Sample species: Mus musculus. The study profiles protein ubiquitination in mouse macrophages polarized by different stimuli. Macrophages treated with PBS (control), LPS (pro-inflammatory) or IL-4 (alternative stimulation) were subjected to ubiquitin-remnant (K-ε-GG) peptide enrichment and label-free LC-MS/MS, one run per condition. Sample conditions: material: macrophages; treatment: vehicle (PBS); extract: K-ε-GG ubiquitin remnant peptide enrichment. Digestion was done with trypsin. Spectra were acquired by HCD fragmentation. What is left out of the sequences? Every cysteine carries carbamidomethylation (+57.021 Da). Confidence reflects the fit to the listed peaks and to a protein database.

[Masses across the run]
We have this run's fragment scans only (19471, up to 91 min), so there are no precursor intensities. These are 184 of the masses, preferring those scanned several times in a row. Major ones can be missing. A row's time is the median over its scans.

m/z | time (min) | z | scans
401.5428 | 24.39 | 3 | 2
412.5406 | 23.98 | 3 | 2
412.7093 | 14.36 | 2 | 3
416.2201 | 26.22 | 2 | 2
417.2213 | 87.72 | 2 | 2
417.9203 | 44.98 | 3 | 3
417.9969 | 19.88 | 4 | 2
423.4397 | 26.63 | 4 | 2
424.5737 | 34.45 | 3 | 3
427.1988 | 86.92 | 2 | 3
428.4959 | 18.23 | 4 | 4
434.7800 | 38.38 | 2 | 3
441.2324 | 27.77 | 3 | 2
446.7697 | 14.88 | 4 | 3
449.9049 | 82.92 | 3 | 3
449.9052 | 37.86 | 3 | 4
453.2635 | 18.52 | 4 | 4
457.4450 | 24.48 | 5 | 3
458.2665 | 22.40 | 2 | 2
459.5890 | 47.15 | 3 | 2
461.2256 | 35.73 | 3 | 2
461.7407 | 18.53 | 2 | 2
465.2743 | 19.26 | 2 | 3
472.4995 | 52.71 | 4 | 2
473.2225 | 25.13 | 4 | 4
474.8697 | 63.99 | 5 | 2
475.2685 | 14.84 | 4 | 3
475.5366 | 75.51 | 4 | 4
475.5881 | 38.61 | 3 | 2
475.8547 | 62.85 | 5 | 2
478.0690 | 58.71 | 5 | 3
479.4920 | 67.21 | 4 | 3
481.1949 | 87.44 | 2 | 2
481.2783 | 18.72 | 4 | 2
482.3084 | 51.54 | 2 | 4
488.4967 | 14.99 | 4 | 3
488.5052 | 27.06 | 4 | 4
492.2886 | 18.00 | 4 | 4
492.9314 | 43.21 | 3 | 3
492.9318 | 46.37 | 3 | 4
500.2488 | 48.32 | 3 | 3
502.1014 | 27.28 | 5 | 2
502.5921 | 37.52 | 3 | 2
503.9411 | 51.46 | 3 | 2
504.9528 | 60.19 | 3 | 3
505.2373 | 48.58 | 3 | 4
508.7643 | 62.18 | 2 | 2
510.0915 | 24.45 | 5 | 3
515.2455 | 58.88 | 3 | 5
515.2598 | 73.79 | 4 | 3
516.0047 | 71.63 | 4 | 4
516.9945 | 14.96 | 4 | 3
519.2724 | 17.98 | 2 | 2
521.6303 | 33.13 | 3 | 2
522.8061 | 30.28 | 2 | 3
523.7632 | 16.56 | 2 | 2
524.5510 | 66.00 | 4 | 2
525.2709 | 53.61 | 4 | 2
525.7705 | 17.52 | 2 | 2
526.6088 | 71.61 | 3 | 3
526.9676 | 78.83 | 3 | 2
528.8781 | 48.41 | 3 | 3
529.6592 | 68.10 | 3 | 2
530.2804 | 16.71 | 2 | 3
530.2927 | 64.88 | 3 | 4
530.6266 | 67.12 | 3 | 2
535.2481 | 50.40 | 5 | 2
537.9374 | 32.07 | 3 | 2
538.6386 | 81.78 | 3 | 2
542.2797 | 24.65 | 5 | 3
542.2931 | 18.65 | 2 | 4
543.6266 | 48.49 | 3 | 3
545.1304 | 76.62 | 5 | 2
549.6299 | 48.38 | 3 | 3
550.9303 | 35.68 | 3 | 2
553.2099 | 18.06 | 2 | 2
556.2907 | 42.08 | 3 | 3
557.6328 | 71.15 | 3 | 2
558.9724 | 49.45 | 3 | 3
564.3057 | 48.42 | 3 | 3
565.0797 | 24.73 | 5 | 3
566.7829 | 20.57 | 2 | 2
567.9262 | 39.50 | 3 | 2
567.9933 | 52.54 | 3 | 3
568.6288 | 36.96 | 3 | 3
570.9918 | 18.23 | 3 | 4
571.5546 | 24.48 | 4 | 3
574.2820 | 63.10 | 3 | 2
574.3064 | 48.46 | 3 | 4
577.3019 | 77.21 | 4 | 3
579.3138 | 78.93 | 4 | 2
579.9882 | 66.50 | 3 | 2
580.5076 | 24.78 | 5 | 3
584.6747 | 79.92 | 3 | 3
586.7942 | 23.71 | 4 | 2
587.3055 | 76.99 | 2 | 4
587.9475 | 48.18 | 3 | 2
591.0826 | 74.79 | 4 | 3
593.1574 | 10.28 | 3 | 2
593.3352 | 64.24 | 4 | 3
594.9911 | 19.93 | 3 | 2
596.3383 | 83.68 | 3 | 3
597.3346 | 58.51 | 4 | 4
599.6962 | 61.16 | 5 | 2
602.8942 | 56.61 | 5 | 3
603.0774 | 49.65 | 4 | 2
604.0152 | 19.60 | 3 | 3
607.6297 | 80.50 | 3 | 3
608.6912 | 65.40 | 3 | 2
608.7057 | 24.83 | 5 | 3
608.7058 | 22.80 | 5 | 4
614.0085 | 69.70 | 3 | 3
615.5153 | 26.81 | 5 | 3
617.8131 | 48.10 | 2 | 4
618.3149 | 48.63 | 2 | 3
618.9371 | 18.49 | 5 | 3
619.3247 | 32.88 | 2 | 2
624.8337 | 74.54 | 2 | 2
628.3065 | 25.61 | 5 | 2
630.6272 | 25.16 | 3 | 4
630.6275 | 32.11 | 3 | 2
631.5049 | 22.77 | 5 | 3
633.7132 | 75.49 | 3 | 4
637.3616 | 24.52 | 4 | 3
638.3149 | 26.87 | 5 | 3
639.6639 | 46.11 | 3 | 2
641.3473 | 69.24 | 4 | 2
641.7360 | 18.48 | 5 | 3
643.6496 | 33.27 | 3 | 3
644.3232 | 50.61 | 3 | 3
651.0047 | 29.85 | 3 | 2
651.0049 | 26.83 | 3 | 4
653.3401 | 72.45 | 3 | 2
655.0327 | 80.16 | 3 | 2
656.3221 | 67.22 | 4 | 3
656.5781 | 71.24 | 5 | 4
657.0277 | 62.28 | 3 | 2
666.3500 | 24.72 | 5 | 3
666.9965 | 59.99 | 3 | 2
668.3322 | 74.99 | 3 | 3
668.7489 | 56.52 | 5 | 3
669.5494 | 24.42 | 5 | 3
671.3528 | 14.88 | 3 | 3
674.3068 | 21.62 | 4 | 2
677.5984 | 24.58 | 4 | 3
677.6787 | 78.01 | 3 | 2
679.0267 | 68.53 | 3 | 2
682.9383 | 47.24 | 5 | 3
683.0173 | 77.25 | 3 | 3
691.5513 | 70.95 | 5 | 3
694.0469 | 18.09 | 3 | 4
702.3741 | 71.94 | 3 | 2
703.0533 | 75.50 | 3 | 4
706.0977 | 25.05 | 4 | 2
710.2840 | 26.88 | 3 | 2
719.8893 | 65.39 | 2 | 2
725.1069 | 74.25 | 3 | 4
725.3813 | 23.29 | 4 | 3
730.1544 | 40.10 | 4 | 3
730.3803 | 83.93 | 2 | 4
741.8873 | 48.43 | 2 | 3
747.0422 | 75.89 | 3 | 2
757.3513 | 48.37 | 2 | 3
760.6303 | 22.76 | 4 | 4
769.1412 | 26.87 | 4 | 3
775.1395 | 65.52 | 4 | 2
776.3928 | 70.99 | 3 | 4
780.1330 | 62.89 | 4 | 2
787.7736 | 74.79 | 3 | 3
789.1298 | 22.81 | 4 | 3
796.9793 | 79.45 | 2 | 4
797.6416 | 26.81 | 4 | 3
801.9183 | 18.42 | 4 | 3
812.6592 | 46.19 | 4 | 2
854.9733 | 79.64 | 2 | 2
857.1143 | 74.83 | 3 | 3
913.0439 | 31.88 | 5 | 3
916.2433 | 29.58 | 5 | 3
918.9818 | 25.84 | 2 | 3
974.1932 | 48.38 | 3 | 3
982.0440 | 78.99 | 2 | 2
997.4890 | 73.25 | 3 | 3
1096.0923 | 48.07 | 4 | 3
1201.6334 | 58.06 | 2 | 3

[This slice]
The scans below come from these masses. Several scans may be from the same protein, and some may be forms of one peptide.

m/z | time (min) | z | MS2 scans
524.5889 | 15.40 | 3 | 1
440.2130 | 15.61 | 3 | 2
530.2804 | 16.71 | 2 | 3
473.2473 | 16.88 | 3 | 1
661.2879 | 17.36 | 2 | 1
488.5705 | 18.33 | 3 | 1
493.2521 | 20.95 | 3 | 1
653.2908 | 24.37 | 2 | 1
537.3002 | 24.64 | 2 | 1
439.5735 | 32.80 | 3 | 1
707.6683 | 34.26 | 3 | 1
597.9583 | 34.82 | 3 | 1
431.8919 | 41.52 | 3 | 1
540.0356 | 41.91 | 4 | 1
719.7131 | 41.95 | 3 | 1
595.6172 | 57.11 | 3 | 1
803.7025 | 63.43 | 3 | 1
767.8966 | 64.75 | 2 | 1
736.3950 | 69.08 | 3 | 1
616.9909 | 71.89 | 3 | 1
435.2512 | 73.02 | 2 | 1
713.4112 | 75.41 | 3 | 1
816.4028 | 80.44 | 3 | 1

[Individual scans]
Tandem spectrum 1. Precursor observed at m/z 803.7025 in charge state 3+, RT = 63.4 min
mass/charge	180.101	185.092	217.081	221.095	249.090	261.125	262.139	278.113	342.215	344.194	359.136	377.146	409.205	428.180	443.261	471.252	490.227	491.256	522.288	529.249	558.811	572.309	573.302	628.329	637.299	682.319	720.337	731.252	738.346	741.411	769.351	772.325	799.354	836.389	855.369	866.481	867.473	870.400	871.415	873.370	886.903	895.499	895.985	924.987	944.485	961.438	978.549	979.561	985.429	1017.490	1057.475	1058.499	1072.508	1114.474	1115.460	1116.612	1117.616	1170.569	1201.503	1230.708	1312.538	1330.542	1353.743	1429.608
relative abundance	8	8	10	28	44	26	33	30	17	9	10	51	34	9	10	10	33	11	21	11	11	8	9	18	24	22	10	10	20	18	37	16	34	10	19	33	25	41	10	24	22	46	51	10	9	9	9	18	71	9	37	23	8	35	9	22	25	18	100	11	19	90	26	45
Shortlist:
1. M(ox)TQLFTK(gg)VESEDTSCLFDK, firm, 99%
Fragment matches: 262.139: y2 | 409.205: y3 | 522.288: y4 | 682.319: y5 | 769.351: y6 | 870.400: y7 | 985.429: y8 | 1114.474: y9 | 1201.503: y10 | 1330.542: y11 | 1429.608: y12 | 836.389: y13 2+ | 886.903: y14 2+ | 249.090: b2 | 377.146: b3 | 490.227: b4 | 637.299: b5 | 738.346: b6 | 1312.538: y11-H2O | 1072.508: y17-NH3 2+ | 185.092: b2-CH4SO | 359.136: b3-H2O | 573.302: b5-CH4SO | 720.337: b6-H2O | 221.095: a2 | 217.081: internal-ES | 342.215: internal-K(gg)V | 344.194: internal-TK(gg) | 443.261: internal-TK(gg)V | 471.252: internal-K(gg)VE | 491.256: internal-FTK(gg)

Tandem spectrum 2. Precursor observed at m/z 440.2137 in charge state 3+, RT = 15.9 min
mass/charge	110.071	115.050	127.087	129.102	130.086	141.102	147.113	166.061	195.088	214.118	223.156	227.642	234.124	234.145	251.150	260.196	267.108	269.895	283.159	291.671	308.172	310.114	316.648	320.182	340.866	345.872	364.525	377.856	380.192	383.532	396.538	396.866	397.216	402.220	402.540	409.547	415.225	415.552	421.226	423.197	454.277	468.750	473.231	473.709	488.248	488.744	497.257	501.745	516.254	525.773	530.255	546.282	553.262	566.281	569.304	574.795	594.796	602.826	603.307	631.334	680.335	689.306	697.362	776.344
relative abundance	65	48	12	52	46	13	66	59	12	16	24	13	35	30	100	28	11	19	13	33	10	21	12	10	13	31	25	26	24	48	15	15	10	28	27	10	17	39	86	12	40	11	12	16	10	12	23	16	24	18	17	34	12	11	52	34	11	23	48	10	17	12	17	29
Shortlist:
1. VNSK(gg)SGPEGDSK, good, 90%
Fragment matches: 147.113: y1 | 234.145: y2 | 316.648: y6 2+ | 689.306: y7 | 776.344: y8 | 553.262: y10 2+ | 214.118: b2 | 129.102: y1-H2O | 130.086: y1-NH3 | 195.088: y4-NH3 2+

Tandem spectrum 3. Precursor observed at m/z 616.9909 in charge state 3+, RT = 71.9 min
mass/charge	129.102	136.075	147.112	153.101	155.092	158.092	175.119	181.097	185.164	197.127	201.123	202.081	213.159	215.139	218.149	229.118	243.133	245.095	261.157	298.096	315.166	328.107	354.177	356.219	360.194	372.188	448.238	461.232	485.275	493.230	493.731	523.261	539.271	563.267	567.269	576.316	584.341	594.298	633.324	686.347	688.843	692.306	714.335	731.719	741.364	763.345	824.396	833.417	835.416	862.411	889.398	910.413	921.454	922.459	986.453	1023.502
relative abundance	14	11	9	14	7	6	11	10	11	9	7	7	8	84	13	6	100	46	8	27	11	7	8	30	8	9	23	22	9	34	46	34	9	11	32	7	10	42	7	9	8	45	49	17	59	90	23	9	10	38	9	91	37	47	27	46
Shortlist:
1. LELVEK(gg)LFAEDTEAK, firm, 99%
Fragment matches: 147.112: y1 | 218.149: y2 | 448.238: y4 | 563.267: y5 | 692.306: y6 | 763.345: y7 | 910.413: y8 | 1023.502: y9 | 633.324: y10 2+ | 243.133: b2 | 356.219: b3 | 129.102: y1-H2O | 201.123: y2-NH3 | 688.843: y11-H2O 2+ | 215.139: a2 | 185.164: internal-LV-CO | 213.159: internal-LV | 229.118: internal-VE | 354.177: internal-EK(gg)-H2O | 372.188: internal-EK(gg) | 584.341: internal-LVEK(gg)
Probably co-isolated: HCLGVFFPM(ox)FAYANR, charge 3, m/z 615.96; its peaks: 175.119: y1 | 298.096: b2 | 523.261: y4 | 567.269: b5 | 594.298: y5 | 714.335: b6 | 741.364: y6

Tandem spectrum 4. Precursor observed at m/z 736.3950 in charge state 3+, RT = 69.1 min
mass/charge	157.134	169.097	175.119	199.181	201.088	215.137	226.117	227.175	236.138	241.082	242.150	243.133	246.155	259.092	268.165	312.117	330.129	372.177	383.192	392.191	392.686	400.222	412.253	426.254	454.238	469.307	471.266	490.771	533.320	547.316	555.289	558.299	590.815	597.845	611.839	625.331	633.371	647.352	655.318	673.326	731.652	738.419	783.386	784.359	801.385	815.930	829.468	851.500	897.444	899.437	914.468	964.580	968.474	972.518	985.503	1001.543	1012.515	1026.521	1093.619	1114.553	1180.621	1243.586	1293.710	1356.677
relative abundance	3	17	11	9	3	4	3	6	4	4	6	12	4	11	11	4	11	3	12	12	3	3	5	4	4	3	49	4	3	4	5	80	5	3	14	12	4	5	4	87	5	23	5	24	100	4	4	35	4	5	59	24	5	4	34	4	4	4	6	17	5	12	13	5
Shortlist:
1. PAVDK(gg)LLLEEALQDSPQAR, firm, 99%
Fragment matches: 175.119: y1 | 246.155: y2 | 471.266: y4 | 236.138: y4 2+ | 558.299: y5 | 673.326: y6 | 801.385: y7 | 914.468: y8 | 985.503: y9 | 1114.553: y10 | 1243.586: y11 | 1356.677: y12 | 169.097: b2 | 268.165: b3 | 383.192: b4 | 625.331: b5 | 738.419: b6 | 851.500: b7 | 426.254: b7 2+ | 964.580: b8 | 1093.619: b9 | 547.316: b9 2+ | 611.839: b10 2+ | 1293.710: b11 | 647.352: b11 2+ | 454.238: y4-NH3 | 655.318: y6-H2O | 784.359: y7-NH3 | 392.191: y7-H2O 2+ | 392.686: y7-NH3 2+ | 897.444: y8-NH3 | 968.474: y9-NH3 | 972.518: b17-H2O 2+ | 199.181: internal-LL-CO | 201.088: internal-EA | 215.137: internal-LE-CO | 226.117: internal-PQ | 227.175: internal-LL | 241.082: internal-EE-H2O | 242.150: internal-LQ | 243.133: internal-LE | 259.092: internal-EE | 312.117: internal-EEA-H2O | 330.129: internal-EEA | 372.177: internal-LEE

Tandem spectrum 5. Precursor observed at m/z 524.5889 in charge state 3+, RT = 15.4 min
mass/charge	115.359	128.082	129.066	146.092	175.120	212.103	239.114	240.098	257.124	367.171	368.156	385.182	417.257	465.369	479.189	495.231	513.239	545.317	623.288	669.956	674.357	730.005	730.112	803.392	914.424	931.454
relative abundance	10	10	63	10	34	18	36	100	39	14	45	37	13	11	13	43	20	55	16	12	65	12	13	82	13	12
Shortlist:
1. QQQQQQEEQK(gg)R, firm, 99%
Fragment matches: 175.120: y1 | 417.257: y2 | 545.317: y3 | 674.357: y4 | 803.392: y5 | 931.454: y6 | 257.124: b2 | 385.182: b3 | 513.239: b4 | 914.424: y6-NH3 | 239.114: b2-H2O | 240.098: b2-NH3 | 367.171: b3-H2O | 368.156: b3-NH3 | 495.231: b4-H2O | 623.288: b5-H2O

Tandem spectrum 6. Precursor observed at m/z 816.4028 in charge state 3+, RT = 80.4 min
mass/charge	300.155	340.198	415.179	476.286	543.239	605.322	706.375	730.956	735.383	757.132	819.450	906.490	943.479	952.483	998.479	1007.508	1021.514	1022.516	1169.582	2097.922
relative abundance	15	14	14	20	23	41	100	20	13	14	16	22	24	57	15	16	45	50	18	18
Shortlist:
1. ADLDQPK(gg)FFTFDSLTELTSR via the M+2 peak, good, 90%
Fragment matches: 476.286: y4 | 605.322: y5 | 706.375: y6 | 819.450: y7 | 906.490: y8 | 1021.514: y9 | 300.155: b3 | 415.179: b4 | 543.239: b5 | 943.479: y15-NH3 2+ | 1007.508: y16-NH3 2+ | 340.198: internal-PK(gg) | 735.383: internal-PK(gg)FFT | 1022.516: y9 13C

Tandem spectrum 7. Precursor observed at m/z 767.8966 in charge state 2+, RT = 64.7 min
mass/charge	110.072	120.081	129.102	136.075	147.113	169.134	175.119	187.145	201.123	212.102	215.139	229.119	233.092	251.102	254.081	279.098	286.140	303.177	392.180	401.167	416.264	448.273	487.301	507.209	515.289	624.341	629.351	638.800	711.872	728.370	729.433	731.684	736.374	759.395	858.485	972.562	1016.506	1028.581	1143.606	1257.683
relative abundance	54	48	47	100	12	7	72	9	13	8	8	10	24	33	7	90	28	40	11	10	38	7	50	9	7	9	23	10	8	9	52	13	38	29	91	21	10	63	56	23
Shortlist:
1. YDLDGLEK(gg)ALQR, firm, 99%
Fragment matches: 175.119: y1 | 303.177: y2 | 416.264: y3 | 487.301: y4 | 729.433: y5 | 858.485: y6 | 1028.581: y8 | 1143.606: y9 | 279.098: b2 | 392.180: b3 | 507.209: b4 | 251.102: a2 | 759.395: parent-NH3 2+ | 201.123: internal-DL-CO | 229.119: internal-DL | 286.140: internal-LDG | 401.167: internal-DLDG | 136.075: imm. Y

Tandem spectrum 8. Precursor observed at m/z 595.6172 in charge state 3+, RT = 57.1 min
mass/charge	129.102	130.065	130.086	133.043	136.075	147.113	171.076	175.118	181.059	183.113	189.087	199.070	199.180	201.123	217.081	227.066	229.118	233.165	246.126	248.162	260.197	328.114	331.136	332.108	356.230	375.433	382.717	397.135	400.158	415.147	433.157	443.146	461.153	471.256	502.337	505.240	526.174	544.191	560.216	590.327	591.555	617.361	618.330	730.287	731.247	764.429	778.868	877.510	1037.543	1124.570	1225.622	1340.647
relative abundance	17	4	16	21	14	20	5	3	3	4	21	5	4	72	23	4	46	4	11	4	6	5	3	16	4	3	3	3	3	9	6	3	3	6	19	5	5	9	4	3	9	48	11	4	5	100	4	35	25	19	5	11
Shortlist:
1. VESEDTSCLFDK(gg)LK, firm, 99%
Fragment matches: 147.113: y1 | 260.197: y2 | 502.337: y3 | 617.361: y4 | 764.429: y5 | 382.717: y5 2+ | 877.510: y6 | 1037.543: y7 | 1124.570: y8 | 1225.622: y9 | 1340.647: y10 | 778.868: y12 2+ | 229.118: b2 | 560.216: b5 | 129.102: y1-H2O | 130.086: y1-NH3 | 730.287: b7-H2O | 201.123: a2 | 171.076: internal-TS-H2O | 189.087: internal-TS | 199.070: internal-ES-H2O | 217.081: internal-ES | 332.108: internal-SED | 356.230: internal-K(gg)L | 433.157: internal-SEDT | 461.153: internal-ESED | 471.256: internal-DK(gg)L | 505.240: internal-FDK(gg) | 133.043: imm. C(cam)

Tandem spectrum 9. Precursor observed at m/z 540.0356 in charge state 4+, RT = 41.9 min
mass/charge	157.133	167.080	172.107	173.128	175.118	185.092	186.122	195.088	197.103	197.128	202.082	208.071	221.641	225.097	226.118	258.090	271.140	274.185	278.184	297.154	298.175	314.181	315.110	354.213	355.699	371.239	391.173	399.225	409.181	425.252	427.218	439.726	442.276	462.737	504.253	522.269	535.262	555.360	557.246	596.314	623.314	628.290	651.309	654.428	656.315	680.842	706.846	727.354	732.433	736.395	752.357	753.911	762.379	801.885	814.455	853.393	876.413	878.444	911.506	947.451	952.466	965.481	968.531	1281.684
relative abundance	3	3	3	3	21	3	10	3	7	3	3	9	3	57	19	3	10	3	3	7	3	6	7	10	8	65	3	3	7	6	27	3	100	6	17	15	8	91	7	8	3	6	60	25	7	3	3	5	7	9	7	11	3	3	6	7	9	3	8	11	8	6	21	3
Shortlist:
1. SHPSLEPQAK(gg)GPCVIAPVR, firm, 99%
Fragment matches: 175.118: y1 | 274.185: y2 | 371.239: y3 | 186.122: y3 2+ | 442.276: y4 | 221.641: y4 2+ | 555.360: y5 | 278.184: y5 2+ | 654.428: y6 | 814.455: y7 | 911.506: y8 | 968.531: y9 | 753.911: y13 2+ | 225.097: b2 | 409.181: b4 | 522.269: b5 | 651.309: b6 | 876.413: b8 | 947.451: b9 | 752.357: b13 2+ | 801.885: b14 2+ | 354.213: y3-NH3 | 425.252: y4-NH3 | 399.225: y7-NH3 2+ | 391.173: b4-H2O | 504.253: b5-H2O | 197.103: a2 | 623.314: a6 | 167.080: internal-PS-H2O | 185.092: internal-PS | 197.128: internal-PV | 226.118: internal-PQ | 258.090: internal-PC | 297.154: internal-PQA | 298.175: internal-PSL | 314.181: internal-AK(gg) | 315.110: internal-GPC | 427.218: internal-PSLE | 557.246: internal-K(gg)GPC | 596.314: internal-PQAK(gg)G

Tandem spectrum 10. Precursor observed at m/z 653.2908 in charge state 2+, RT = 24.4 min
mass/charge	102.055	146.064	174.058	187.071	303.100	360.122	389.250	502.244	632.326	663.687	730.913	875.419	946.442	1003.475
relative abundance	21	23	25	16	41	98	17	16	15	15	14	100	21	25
Shortlist:
1. (ac)-MEGAGGENEK(gg)K, fair, 70%
2. (ac)-MEGAGGENEKK(gg), speculative, 30%
Same sequence; the site is what is uncertain.
Fragment matches (top candidate): 389.250: y2 | 875.419: y7 | 1003.475: y9 | 502.244: y9 2+ | 174.058: b1 | 303.100: b2 | 360.122: b3 | 146.064: a1 | 187.071: internal-EG | 102.055: imm. E

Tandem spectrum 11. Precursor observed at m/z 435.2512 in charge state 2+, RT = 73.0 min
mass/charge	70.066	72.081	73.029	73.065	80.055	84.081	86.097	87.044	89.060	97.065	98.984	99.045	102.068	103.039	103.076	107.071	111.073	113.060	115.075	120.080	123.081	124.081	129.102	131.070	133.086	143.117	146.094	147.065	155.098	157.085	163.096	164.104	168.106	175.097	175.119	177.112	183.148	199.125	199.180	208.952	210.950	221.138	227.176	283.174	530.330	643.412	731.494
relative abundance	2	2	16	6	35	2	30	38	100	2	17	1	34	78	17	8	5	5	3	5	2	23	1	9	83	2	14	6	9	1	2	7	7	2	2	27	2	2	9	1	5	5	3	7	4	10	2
Shortlist: unknown

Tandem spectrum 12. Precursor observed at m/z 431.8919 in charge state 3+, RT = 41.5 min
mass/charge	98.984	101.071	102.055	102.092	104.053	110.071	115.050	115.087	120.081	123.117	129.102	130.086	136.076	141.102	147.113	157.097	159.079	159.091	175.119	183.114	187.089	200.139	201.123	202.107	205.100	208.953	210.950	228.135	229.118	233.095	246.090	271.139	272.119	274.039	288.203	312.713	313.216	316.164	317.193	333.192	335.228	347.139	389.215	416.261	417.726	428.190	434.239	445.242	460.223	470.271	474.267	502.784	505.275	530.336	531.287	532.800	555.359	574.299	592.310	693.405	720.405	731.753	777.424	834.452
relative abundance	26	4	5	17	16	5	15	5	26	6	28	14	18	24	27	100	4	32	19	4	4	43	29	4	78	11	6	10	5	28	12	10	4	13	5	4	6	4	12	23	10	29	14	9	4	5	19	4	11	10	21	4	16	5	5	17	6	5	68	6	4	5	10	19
Shortlist:
1. TMNIK(gg)SATWK, firm, 99%
Fragment matches: 147.113: y1 | 333.192: y2 | 434.239: y3 | 505.275: y4 | 592.310: y5 | 834.452: y6 | 417.726: y6 2+ | 474.267: y7 2+ | 531.287: y8 2+ | 233.095: b2 | 347.139: b3 | 460.223: b4 | 129.102: y1-H2O | 130.086: y1-NH3 | 316.164: y2-NH3 | 574.299: y5-H2O | 205.100: a2 | 200.139: internal-NI-CO | 228.135: internal-NI | 246.090: internal-MN | 470.271: internal-NIK(gg) | 104.053: imm. M | 159.091: imm. W

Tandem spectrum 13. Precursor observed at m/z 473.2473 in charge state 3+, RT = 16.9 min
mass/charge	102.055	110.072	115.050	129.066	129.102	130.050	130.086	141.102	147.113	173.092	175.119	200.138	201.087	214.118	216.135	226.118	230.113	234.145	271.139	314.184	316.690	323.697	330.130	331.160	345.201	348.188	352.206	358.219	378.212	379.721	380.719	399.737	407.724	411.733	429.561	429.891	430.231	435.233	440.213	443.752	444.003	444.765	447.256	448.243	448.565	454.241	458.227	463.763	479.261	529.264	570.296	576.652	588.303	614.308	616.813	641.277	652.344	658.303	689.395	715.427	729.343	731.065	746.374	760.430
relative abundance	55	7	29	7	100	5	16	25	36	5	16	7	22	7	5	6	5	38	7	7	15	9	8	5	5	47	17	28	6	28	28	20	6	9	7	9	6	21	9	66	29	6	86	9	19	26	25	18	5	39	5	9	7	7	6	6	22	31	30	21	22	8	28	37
Shortlist:
1. KAEEAEAK(gg)VNSK, firm, 99%
Fragment matches: 147.113: y1 | 234.145: y2 | 348.188: y3 | 447.256: y4 | 689.395: y5 | 345.201: y5 2+ | 760.430: y6 | 380.719: y6 2+ | 200.138: b2 | 458.227: b4 | 529.264: b5 | 658.303: b6 | 729.343: b7 | 129.102: y1-H2O | 130.086: y1-NH3 | 216.135: y2-H2O | 331.160: y3-NH3 | 430.231: y4-NH3 | 440.213: b4-H2O | 641.277: b6-NH3 | 330.130: internal-AEE | 102.055: imm. E

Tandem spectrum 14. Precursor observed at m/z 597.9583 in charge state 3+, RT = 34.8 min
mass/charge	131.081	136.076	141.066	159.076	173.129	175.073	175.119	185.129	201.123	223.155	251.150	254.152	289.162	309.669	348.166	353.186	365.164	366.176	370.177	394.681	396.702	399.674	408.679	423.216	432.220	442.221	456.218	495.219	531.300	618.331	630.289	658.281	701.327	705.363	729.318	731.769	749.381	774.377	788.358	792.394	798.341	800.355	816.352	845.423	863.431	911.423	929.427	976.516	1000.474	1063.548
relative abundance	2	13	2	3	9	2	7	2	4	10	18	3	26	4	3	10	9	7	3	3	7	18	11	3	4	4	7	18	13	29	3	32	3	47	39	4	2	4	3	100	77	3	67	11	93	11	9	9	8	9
Shortlist:
1. HLDEYASIASSSK(gg)GGR, firm, 99%
Fragment matches: 175.119: y1 | 289.162: y3 | 531.300: y4 | 618.331: y5 | 309.669: y5 2+ | 705.363: y6 | 353.186: y6 2+ | 792.394: y7 | 396.702: y7 2+ | 863.431: y8 | 432.220: y8 2+ | 976.516: y9 | 1063.548: y10 | 251.150: b2 | 366.176: b3 | 495.219: b4 | 658.281: b5 | 729.318: b6 | 365.164: b6 2+ | 816.352: b7 | 408.679: b7 2+ | 929.427: b8 | 1000.474: b9 | 774.377: y7-H2O | 845.423: y8-H2O | 423.216: y8-H2O 2+ | 348.166: b3-H2O | 798.341: b7-H2O | 399.674: b7-H2O 2+ | 911.423: b8-H2O | 456.218: b8-H2O 2+ | 223.155: a2 | 630.289: a5 | 701.327: a6 | 788.358: a7 | 131.081: internal-AS-CO | 141.066: internal-AS-H2O | 159.076: internal-AS | 173.129: internal-SI-CO | 175.073: internal-SS | 185.129: internal-IA | 201.123: internal-SI | 136.076: imm. Y

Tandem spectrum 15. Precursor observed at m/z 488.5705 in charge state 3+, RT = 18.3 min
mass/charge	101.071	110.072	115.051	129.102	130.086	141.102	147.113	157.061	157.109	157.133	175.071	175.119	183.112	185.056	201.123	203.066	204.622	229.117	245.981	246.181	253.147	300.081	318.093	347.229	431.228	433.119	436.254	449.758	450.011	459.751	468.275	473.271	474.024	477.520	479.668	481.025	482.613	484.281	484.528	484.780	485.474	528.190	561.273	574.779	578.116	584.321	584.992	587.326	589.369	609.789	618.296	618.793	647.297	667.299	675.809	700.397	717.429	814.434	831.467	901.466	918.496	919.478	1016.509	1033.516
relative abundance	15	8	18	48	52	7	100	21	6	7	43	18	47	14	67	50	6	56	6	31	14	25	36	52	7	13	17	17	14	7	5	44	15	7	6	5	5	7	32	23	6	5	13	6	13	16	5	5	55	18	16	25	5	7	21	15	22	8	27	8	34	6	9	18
Shortlist:
1. LDSDDSNQK(gg)TVK, firm, 99%
Fragment matches: 147.113: y1 | 246.181: y2 | 347.229: y3 | 589.369: y4 | 717.429: y5 | 831.467: y6 | 918.496: y7 | 459.751: y7 2+ | 1033.516: y8 | 574.779: y9 2+ | 618.296: y10 2+ | 675.809: y11 2+ | 229.117: b2 | 129.102: y1-H2O | 130.086: y1-NH3 | 700.397: y5-NH3 | 814.434: y6-NH3 | 901.466: y7-NH3 | 667.299: y11-NH3 2+ | 528.190: b5-H2O | 201.123: a2 | 175.071: internal-DS-CO | 185.056: internal-DS-H2O | 203.066: internal-DS | 300.081: internal-DSD-H2O | 318.093: internal-DSD | 433.119: internal-DSDD | 101.071: imm. Q

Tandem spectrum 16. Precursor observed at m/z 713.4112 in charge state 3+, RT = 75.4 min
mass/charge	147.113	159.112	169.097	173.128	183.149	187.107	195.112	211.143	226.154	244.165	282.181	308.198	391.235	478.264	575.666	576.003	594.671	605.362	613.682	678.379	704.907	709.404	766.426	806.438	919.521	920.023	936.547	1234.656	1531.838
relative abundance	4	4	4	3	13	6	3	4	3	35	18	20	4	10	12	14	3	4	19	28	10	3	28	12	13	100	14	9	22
Shortlist:
1. VSLPPIPTVSNIK(gg)SLSFPK, firm, 99%
Fragment matches: 147.113: y1 | 244.165: y2 | 391.235: y3 | 478.264: y4 | 678.379: y6 | 1531.838: y13 | 766.426: y13 2+ | 920.023: y16 2+ | 613.682: y16 3+ | 187.107: b2 | 226.154: y2-H2O | 169.097: b2-H2O | 282.181: b3-H2O | 159.112: a2 | 183.149: internal-LP-CO | 195.112: internal-PP | 211.143: internal-LP | 308.198: internal-LPP | 605.362: internal-PPIPTV

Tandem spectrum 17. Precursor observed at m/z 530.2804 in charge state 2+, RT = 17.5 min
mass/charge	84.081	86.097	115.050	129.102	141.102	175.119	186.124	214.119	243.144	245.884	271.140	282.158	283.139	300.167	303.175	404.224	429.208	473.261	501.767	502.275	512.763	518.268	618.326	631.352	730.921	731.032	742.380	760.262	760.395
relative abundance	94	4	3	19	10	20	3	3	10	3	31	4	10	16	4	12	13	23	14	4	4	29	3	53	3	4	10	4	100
Shortlist:
1. GK(gg)ELNTQR, firm, 99%
Fragment matches: 175.119: y1 | 303.175: y2 | 404.224: y3 | 518.268: y4 | 631.352: y5 | 760.395: y6 | 501.767: y7 2+ | 300.167: b2 | 429.208: b3 | 742.380: y6-H2O | 282.158: b2-H2O | 283.139: b2-NH3 | 86.097: imm. L/I

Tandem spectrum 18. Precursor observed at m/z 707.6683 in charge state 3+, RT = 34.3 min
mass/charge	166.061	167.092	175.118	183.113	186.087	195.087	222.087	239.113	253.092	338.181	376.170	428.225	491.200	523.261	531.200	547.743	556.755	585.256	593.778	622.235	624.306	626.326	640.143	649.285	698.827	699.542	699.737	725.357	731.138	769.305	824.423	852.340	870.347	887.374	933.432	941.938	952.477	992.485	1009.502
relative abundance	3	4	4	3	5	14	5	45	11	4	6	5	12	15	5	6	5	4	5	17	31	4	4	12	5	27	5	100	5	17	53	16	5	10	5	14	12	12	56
Shortlist:
1. THHDMFTK(gg)GQVTTGQYR, firm, 99%
Fragment matches: 175.118: y1 | 338.181: y2 | 523.261: y4 | 624.306: y5 | 725.357: y6 | 824.423: y7 | 952.477: y8 | 1009.502: y9 | 626.326: y10 2+ | 941.938: y15 2+ | 239.113: b2 | 376.170: b3 | 491.200: b4 | 622.235: b5 | 769.305: b6 | 870.347: b7 | 556.755: b8 2+ | 585.256: b9 2+ | 649.285: b10 2+ | 698.827: b11 2+ | 992.485: y9-NH3 | 933.432: y15-NH3 2+ | 852.340: b7-H2O | 547.743: b8-H2O 2+ | 186.087: internal-GQ | 253.092: internal-HD | 428.225: internal-K(gg)GQ | 531.200: internal-HDMF

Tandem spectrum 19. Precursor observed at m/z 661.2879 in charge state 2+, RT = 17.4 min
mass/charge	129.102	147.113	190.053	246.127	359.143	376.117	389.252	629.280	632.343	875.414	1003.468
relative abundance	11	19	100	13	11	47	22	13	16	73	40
Shortlist:
1. (ac)-M(ox)EGAGGENEK(gg)K, firm, 98%
Fragment matches: 147.113: y1 | 389.252: y2 | 632.343: y4 | 875.414: y7 | 1003.468: y9 | 190.053: b1 | 376.117: b3 | 129.102: y1-H2O

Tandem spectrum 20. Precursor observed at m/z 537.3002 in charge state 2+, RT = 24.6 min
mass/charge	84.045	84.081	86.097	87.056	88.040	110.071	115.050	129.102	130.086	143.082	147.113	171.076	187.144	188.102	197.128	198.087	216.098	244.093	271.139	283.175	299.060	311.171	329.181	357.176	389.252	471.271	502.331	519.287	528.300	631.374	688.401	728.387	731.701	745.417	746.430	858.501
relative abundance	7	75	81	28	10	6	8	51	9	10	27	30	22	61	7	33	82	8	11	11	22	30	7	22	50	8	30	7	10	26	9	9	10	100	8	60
Shortlist:
1. NTINEIK(gg)K, firm, 99%
Fragment matches: 147.113: y1 | 389.252: y2 | 502.331: y3 | 631.374: y4 | 745.417: y5 | 858.501: y6 | 216.098: b2 | 329.181: b3 | 129.102: y1-H2O | 130.086: y1-NH3 | 728.387: y5-NH3 | 471.271: y7-H2O 2+ | 198.087: b2-H2O | 311.171: b3-H2O | 87.056: a1 | 188.102: a2 | 528.300: parent-H2O 2+ | 244.093: internal-NE | 357.176: internal-INE | 84.045: imm. E-H2O | 84.081: imm. K-NH3 | 86.097: imm. L/I

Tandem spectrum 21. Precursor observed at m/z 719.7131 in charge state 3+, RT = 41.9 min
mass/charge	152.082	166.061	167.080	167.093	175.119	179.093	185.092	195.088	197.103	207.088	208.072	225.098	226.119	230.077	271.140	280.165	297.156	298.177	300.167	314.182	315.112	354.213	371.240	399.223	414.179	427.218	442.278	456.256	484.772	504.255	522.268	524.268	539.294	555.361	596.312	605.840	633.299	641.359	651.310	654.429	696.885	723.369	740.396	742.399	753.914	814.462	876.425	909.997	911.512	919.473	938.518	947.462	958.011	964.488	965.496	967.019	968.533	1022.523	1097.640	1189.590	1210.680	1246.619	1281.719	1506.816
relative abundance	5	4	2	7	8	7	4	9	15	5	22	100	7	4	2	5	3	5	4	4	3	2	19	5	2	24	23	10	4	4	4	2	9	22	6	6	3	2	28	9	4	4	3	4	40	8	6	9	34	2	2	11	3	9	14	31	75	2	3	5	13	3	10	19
Same neutral mass as scan 9, in a different charge state and at about the same time. Recurring here: that scan's y3, y4, y5, y6, y7, y8, y9 and y13 2+.
Shortlist:
1. SHPSLEPQAK(gg)GPCVIAPVR, firm, 99%
Fragment matches: 175.119: y1 | 371.240: y3 | 442.278: y4 | 555.361: y5 | 654.429: y6 | 814.462: y7 | 911.512: y8 | 456.256: y8 2+ | 968.533: y9 | 484.772: y9 2+ | 1210.680: y10 | 605.840: y10 2+ | 1281.719: y11 | 641.359: y11 2+ | 1506.816: y13 | 753.914: y13 2+ | 967.019: y17 2+ | 225.098: b2 | 522.268: b5 | 651.310: b6 | 876.425: b8 | 947.462: b9 | 1189.590: b10 | 1246.619: b11 | 354.213: y3-NH3 | 399.223: y7-NH3 2+ | 958.011: y17-H2O 2+ | 207.088: b2-H2O | 504.255: b5-H2O | 633.299: b6-H2O | 197.103: a2 | 167.080: internal-PS-H2O | 185.092: internal-PS | 226.119: internal-PQ | 280.165: internal-PSL-H2O | 297.156: internal-PQA | 298.177: internal-PSL | 300.167: internal-K(gg)G | 314.182: internal-AK(gg) | 315.112: internal-GPC | 414.179: internal-GPCV | 427.218: internal-PSLE | 524.268: internal-PSLEP | 539.294: internal-PQAK(gg) | 596.312: internal-PQAK(gg)G

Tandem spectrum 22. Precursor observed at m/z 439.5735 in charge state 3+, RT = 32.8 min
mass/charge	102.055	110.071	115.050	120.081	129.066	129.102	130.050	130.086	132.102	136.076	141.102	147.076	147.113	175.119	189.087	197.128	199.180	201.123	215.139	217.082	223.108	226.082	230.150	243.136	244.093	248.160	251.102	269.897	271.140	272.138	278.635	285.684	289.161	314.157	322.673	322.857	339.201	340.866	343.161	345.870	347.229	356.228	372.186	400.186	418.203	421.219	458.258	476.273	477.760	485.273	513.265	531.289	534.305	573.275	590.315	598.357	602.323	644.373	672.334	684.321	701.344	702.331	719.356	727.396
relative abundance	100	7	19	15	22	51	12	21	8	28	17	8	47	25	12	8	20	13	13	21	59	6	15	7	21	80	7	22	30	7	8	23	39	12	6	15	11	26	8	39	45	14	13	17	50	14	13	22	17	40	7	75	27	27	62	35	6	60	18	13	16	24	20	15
Shortlist:
1. IK(gg)ELENEVTK, firm, 99%
Fragment matches: 147.113: y1 | 248.160: y2 | 347.229: y3 | 476.273: y4 | 590.315: y5 | 719.356: y6 | 356.228: b2 | 485.273: b3 | 243.136: b3 2+ | 598.357: b4 | 727.396: b5 | 421.219: b6 2+ | 129.102: y1-H2O | 130.086: y1-NH3 | 230.150: y2-H2O | 458.258: y4-H2O | 701.344: y6-H2O | 702.331: y6-NH3 | 339.201: b2-NH3 | 343.161: internal-NEV | 102.055: imm. E

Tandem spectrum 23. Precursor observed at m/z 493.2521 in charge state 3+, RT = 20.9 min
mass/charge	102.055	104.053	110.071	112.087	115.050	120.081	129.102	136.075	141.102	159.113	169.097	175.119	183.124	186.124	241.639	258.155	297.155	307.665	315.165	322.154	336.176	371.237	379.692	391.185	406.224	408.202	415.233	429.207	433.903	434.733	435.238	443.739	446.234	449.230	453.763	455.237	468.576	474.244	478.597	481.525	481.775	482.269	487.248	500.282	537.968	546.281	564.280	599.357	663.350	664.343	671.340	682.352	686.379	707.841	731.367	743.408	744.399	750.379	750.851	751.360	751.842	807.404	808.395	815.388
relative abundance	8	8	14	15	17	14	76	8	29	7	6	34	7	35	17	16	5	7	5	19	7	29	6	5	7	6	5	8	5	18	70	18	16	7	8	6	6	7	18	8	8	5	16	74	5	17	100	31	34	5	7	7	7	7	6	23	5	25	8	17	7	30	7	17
Shortlist:
1. GKENK(gg)GSVEIM(ox)R, firm, 99%
Fragment matches: 175.119: y1 | 322.154: y2 | 435.238: y3 | 564.280: y4 | 663.350: y5 | 750.379: y6 | 807.404: y7 | 474.244: y11 3+ | 186.124: b2 | 315.165: b3 | 429.207: b4 | 671.340: b5 | 336.176: b5 2+ | 408.202: b7 2+ | 258.155: y2-CH4SO | 371.237: y3-CH4SO | 500.282: y4-CH4SO | 686.379: y6-CH4SO | 169.097: b2-NH3 | 297.155: b3-H2O | 449.230: b8-NH3 2+ | 487.248: parent-H2O 3+ | 102.055: imm. E | 104.053: imm. M | 112.087: imm. R-NH3

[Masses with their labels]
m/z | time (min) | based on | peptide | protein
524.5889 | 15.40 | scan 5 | QQQQQQEEQK(gg)R | Gigyf1
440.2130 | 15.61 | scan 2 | VNSK(gg)SGPEGDSK | Ubap1
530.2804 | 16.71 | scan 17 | GK(gg)ELNTQR | Hif1a
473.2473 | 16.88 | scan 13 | KAEEAEAK(gg)VNSK | Ubap1
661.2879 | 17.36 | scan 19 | (ac)-M(ox)EGAGGENEK(gg)K | Hif1a
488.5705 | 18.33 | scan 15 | LDSDDSNQK(gg)TVK | Ubap1
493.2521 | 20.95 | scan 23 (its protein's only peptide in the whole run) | GKENK(gg)GSVEIM(ox)R | Rnf187 (rests on one peptide)
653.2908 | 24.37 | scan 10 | (ac)-MEGAGGENEK(gg)K (site uncertain) | Hif1a
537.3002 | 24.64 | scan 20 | NTINEIK(gg)K | Lpcat2
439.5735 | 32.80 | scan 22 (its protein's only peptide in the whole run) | IK(gg)ELENEVTK | Bst2 (rests on one peptide)
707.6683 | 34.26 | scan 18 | THHDMFTK(gg)GQVTTGQYR | Hif1a
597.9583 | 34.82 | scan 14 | HLDEYASIASSSK(gg)GGR | Lpcat2
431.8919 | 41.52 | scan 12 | TMNIK(gg)SATWK | Hif1a
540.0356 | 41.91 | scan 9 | SHPSLEPQAK(gg)GPCVIAPVR | Tor4a
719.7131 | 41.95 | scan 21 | SHPSLEPQAK(gg)GPCVIAPVR | Tor4a
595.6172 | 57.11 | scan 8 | VESEDTSCLFDK(gg)LK | Hif1a
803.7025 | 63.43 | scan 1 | M(ox)TQLFTK(gg)VESEDTSCLFDK | Hif1a
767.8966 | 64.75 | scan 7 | YDLDGLEK(gg)ALQR | Tor4a
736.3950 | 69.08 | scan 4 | PAVDK(gg)LLLEEALQDSPQAR | Appl2
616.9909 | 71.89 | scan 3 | LELVEK(gg)LFAEDTEAK | Hif1a
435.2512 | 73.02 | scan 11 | no label | -
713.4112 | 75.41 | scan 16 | VSLPPIPTVSNIK(gg)SLSFPK | Ubap1
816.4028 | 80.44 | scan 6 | ADLDQPK(gg)FFTFDSLTELTSR via the M+2 peak | Tor4a

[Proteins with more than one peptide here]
- Scans 1, 3, 8, 10, 12, 17, 18 and 19: 7 peptides of Hypoxia-inducible factor 1-alpha (Hif1a, Q61221). These scans cover residues 1-11, 158-165, 181-190, 290-306, 371-391 and 546-560 of its 836 residues.
- Scans 2, 13, 15 and 16: 4 peptides of Ubiquitin-associated protein 1 (Ubap1, Q8BH48). These scans cover residues 82-101 and 252-282 of its 502 residues.
- Scans 6, 7, 9 and 21: 3 peptides of Torsin-4A (Tor4a, Q8BH02). These scans cover residues 4-22, 64-83 and 143-154 of its 426 residues.
- Scans 14 and 20: 2 peptides of Lysophosphatidylcholine acyltransferase 2 (Lpcat2, Q8BYI6). These scans cover residues 197-204 and 363-378 of its 544 residues.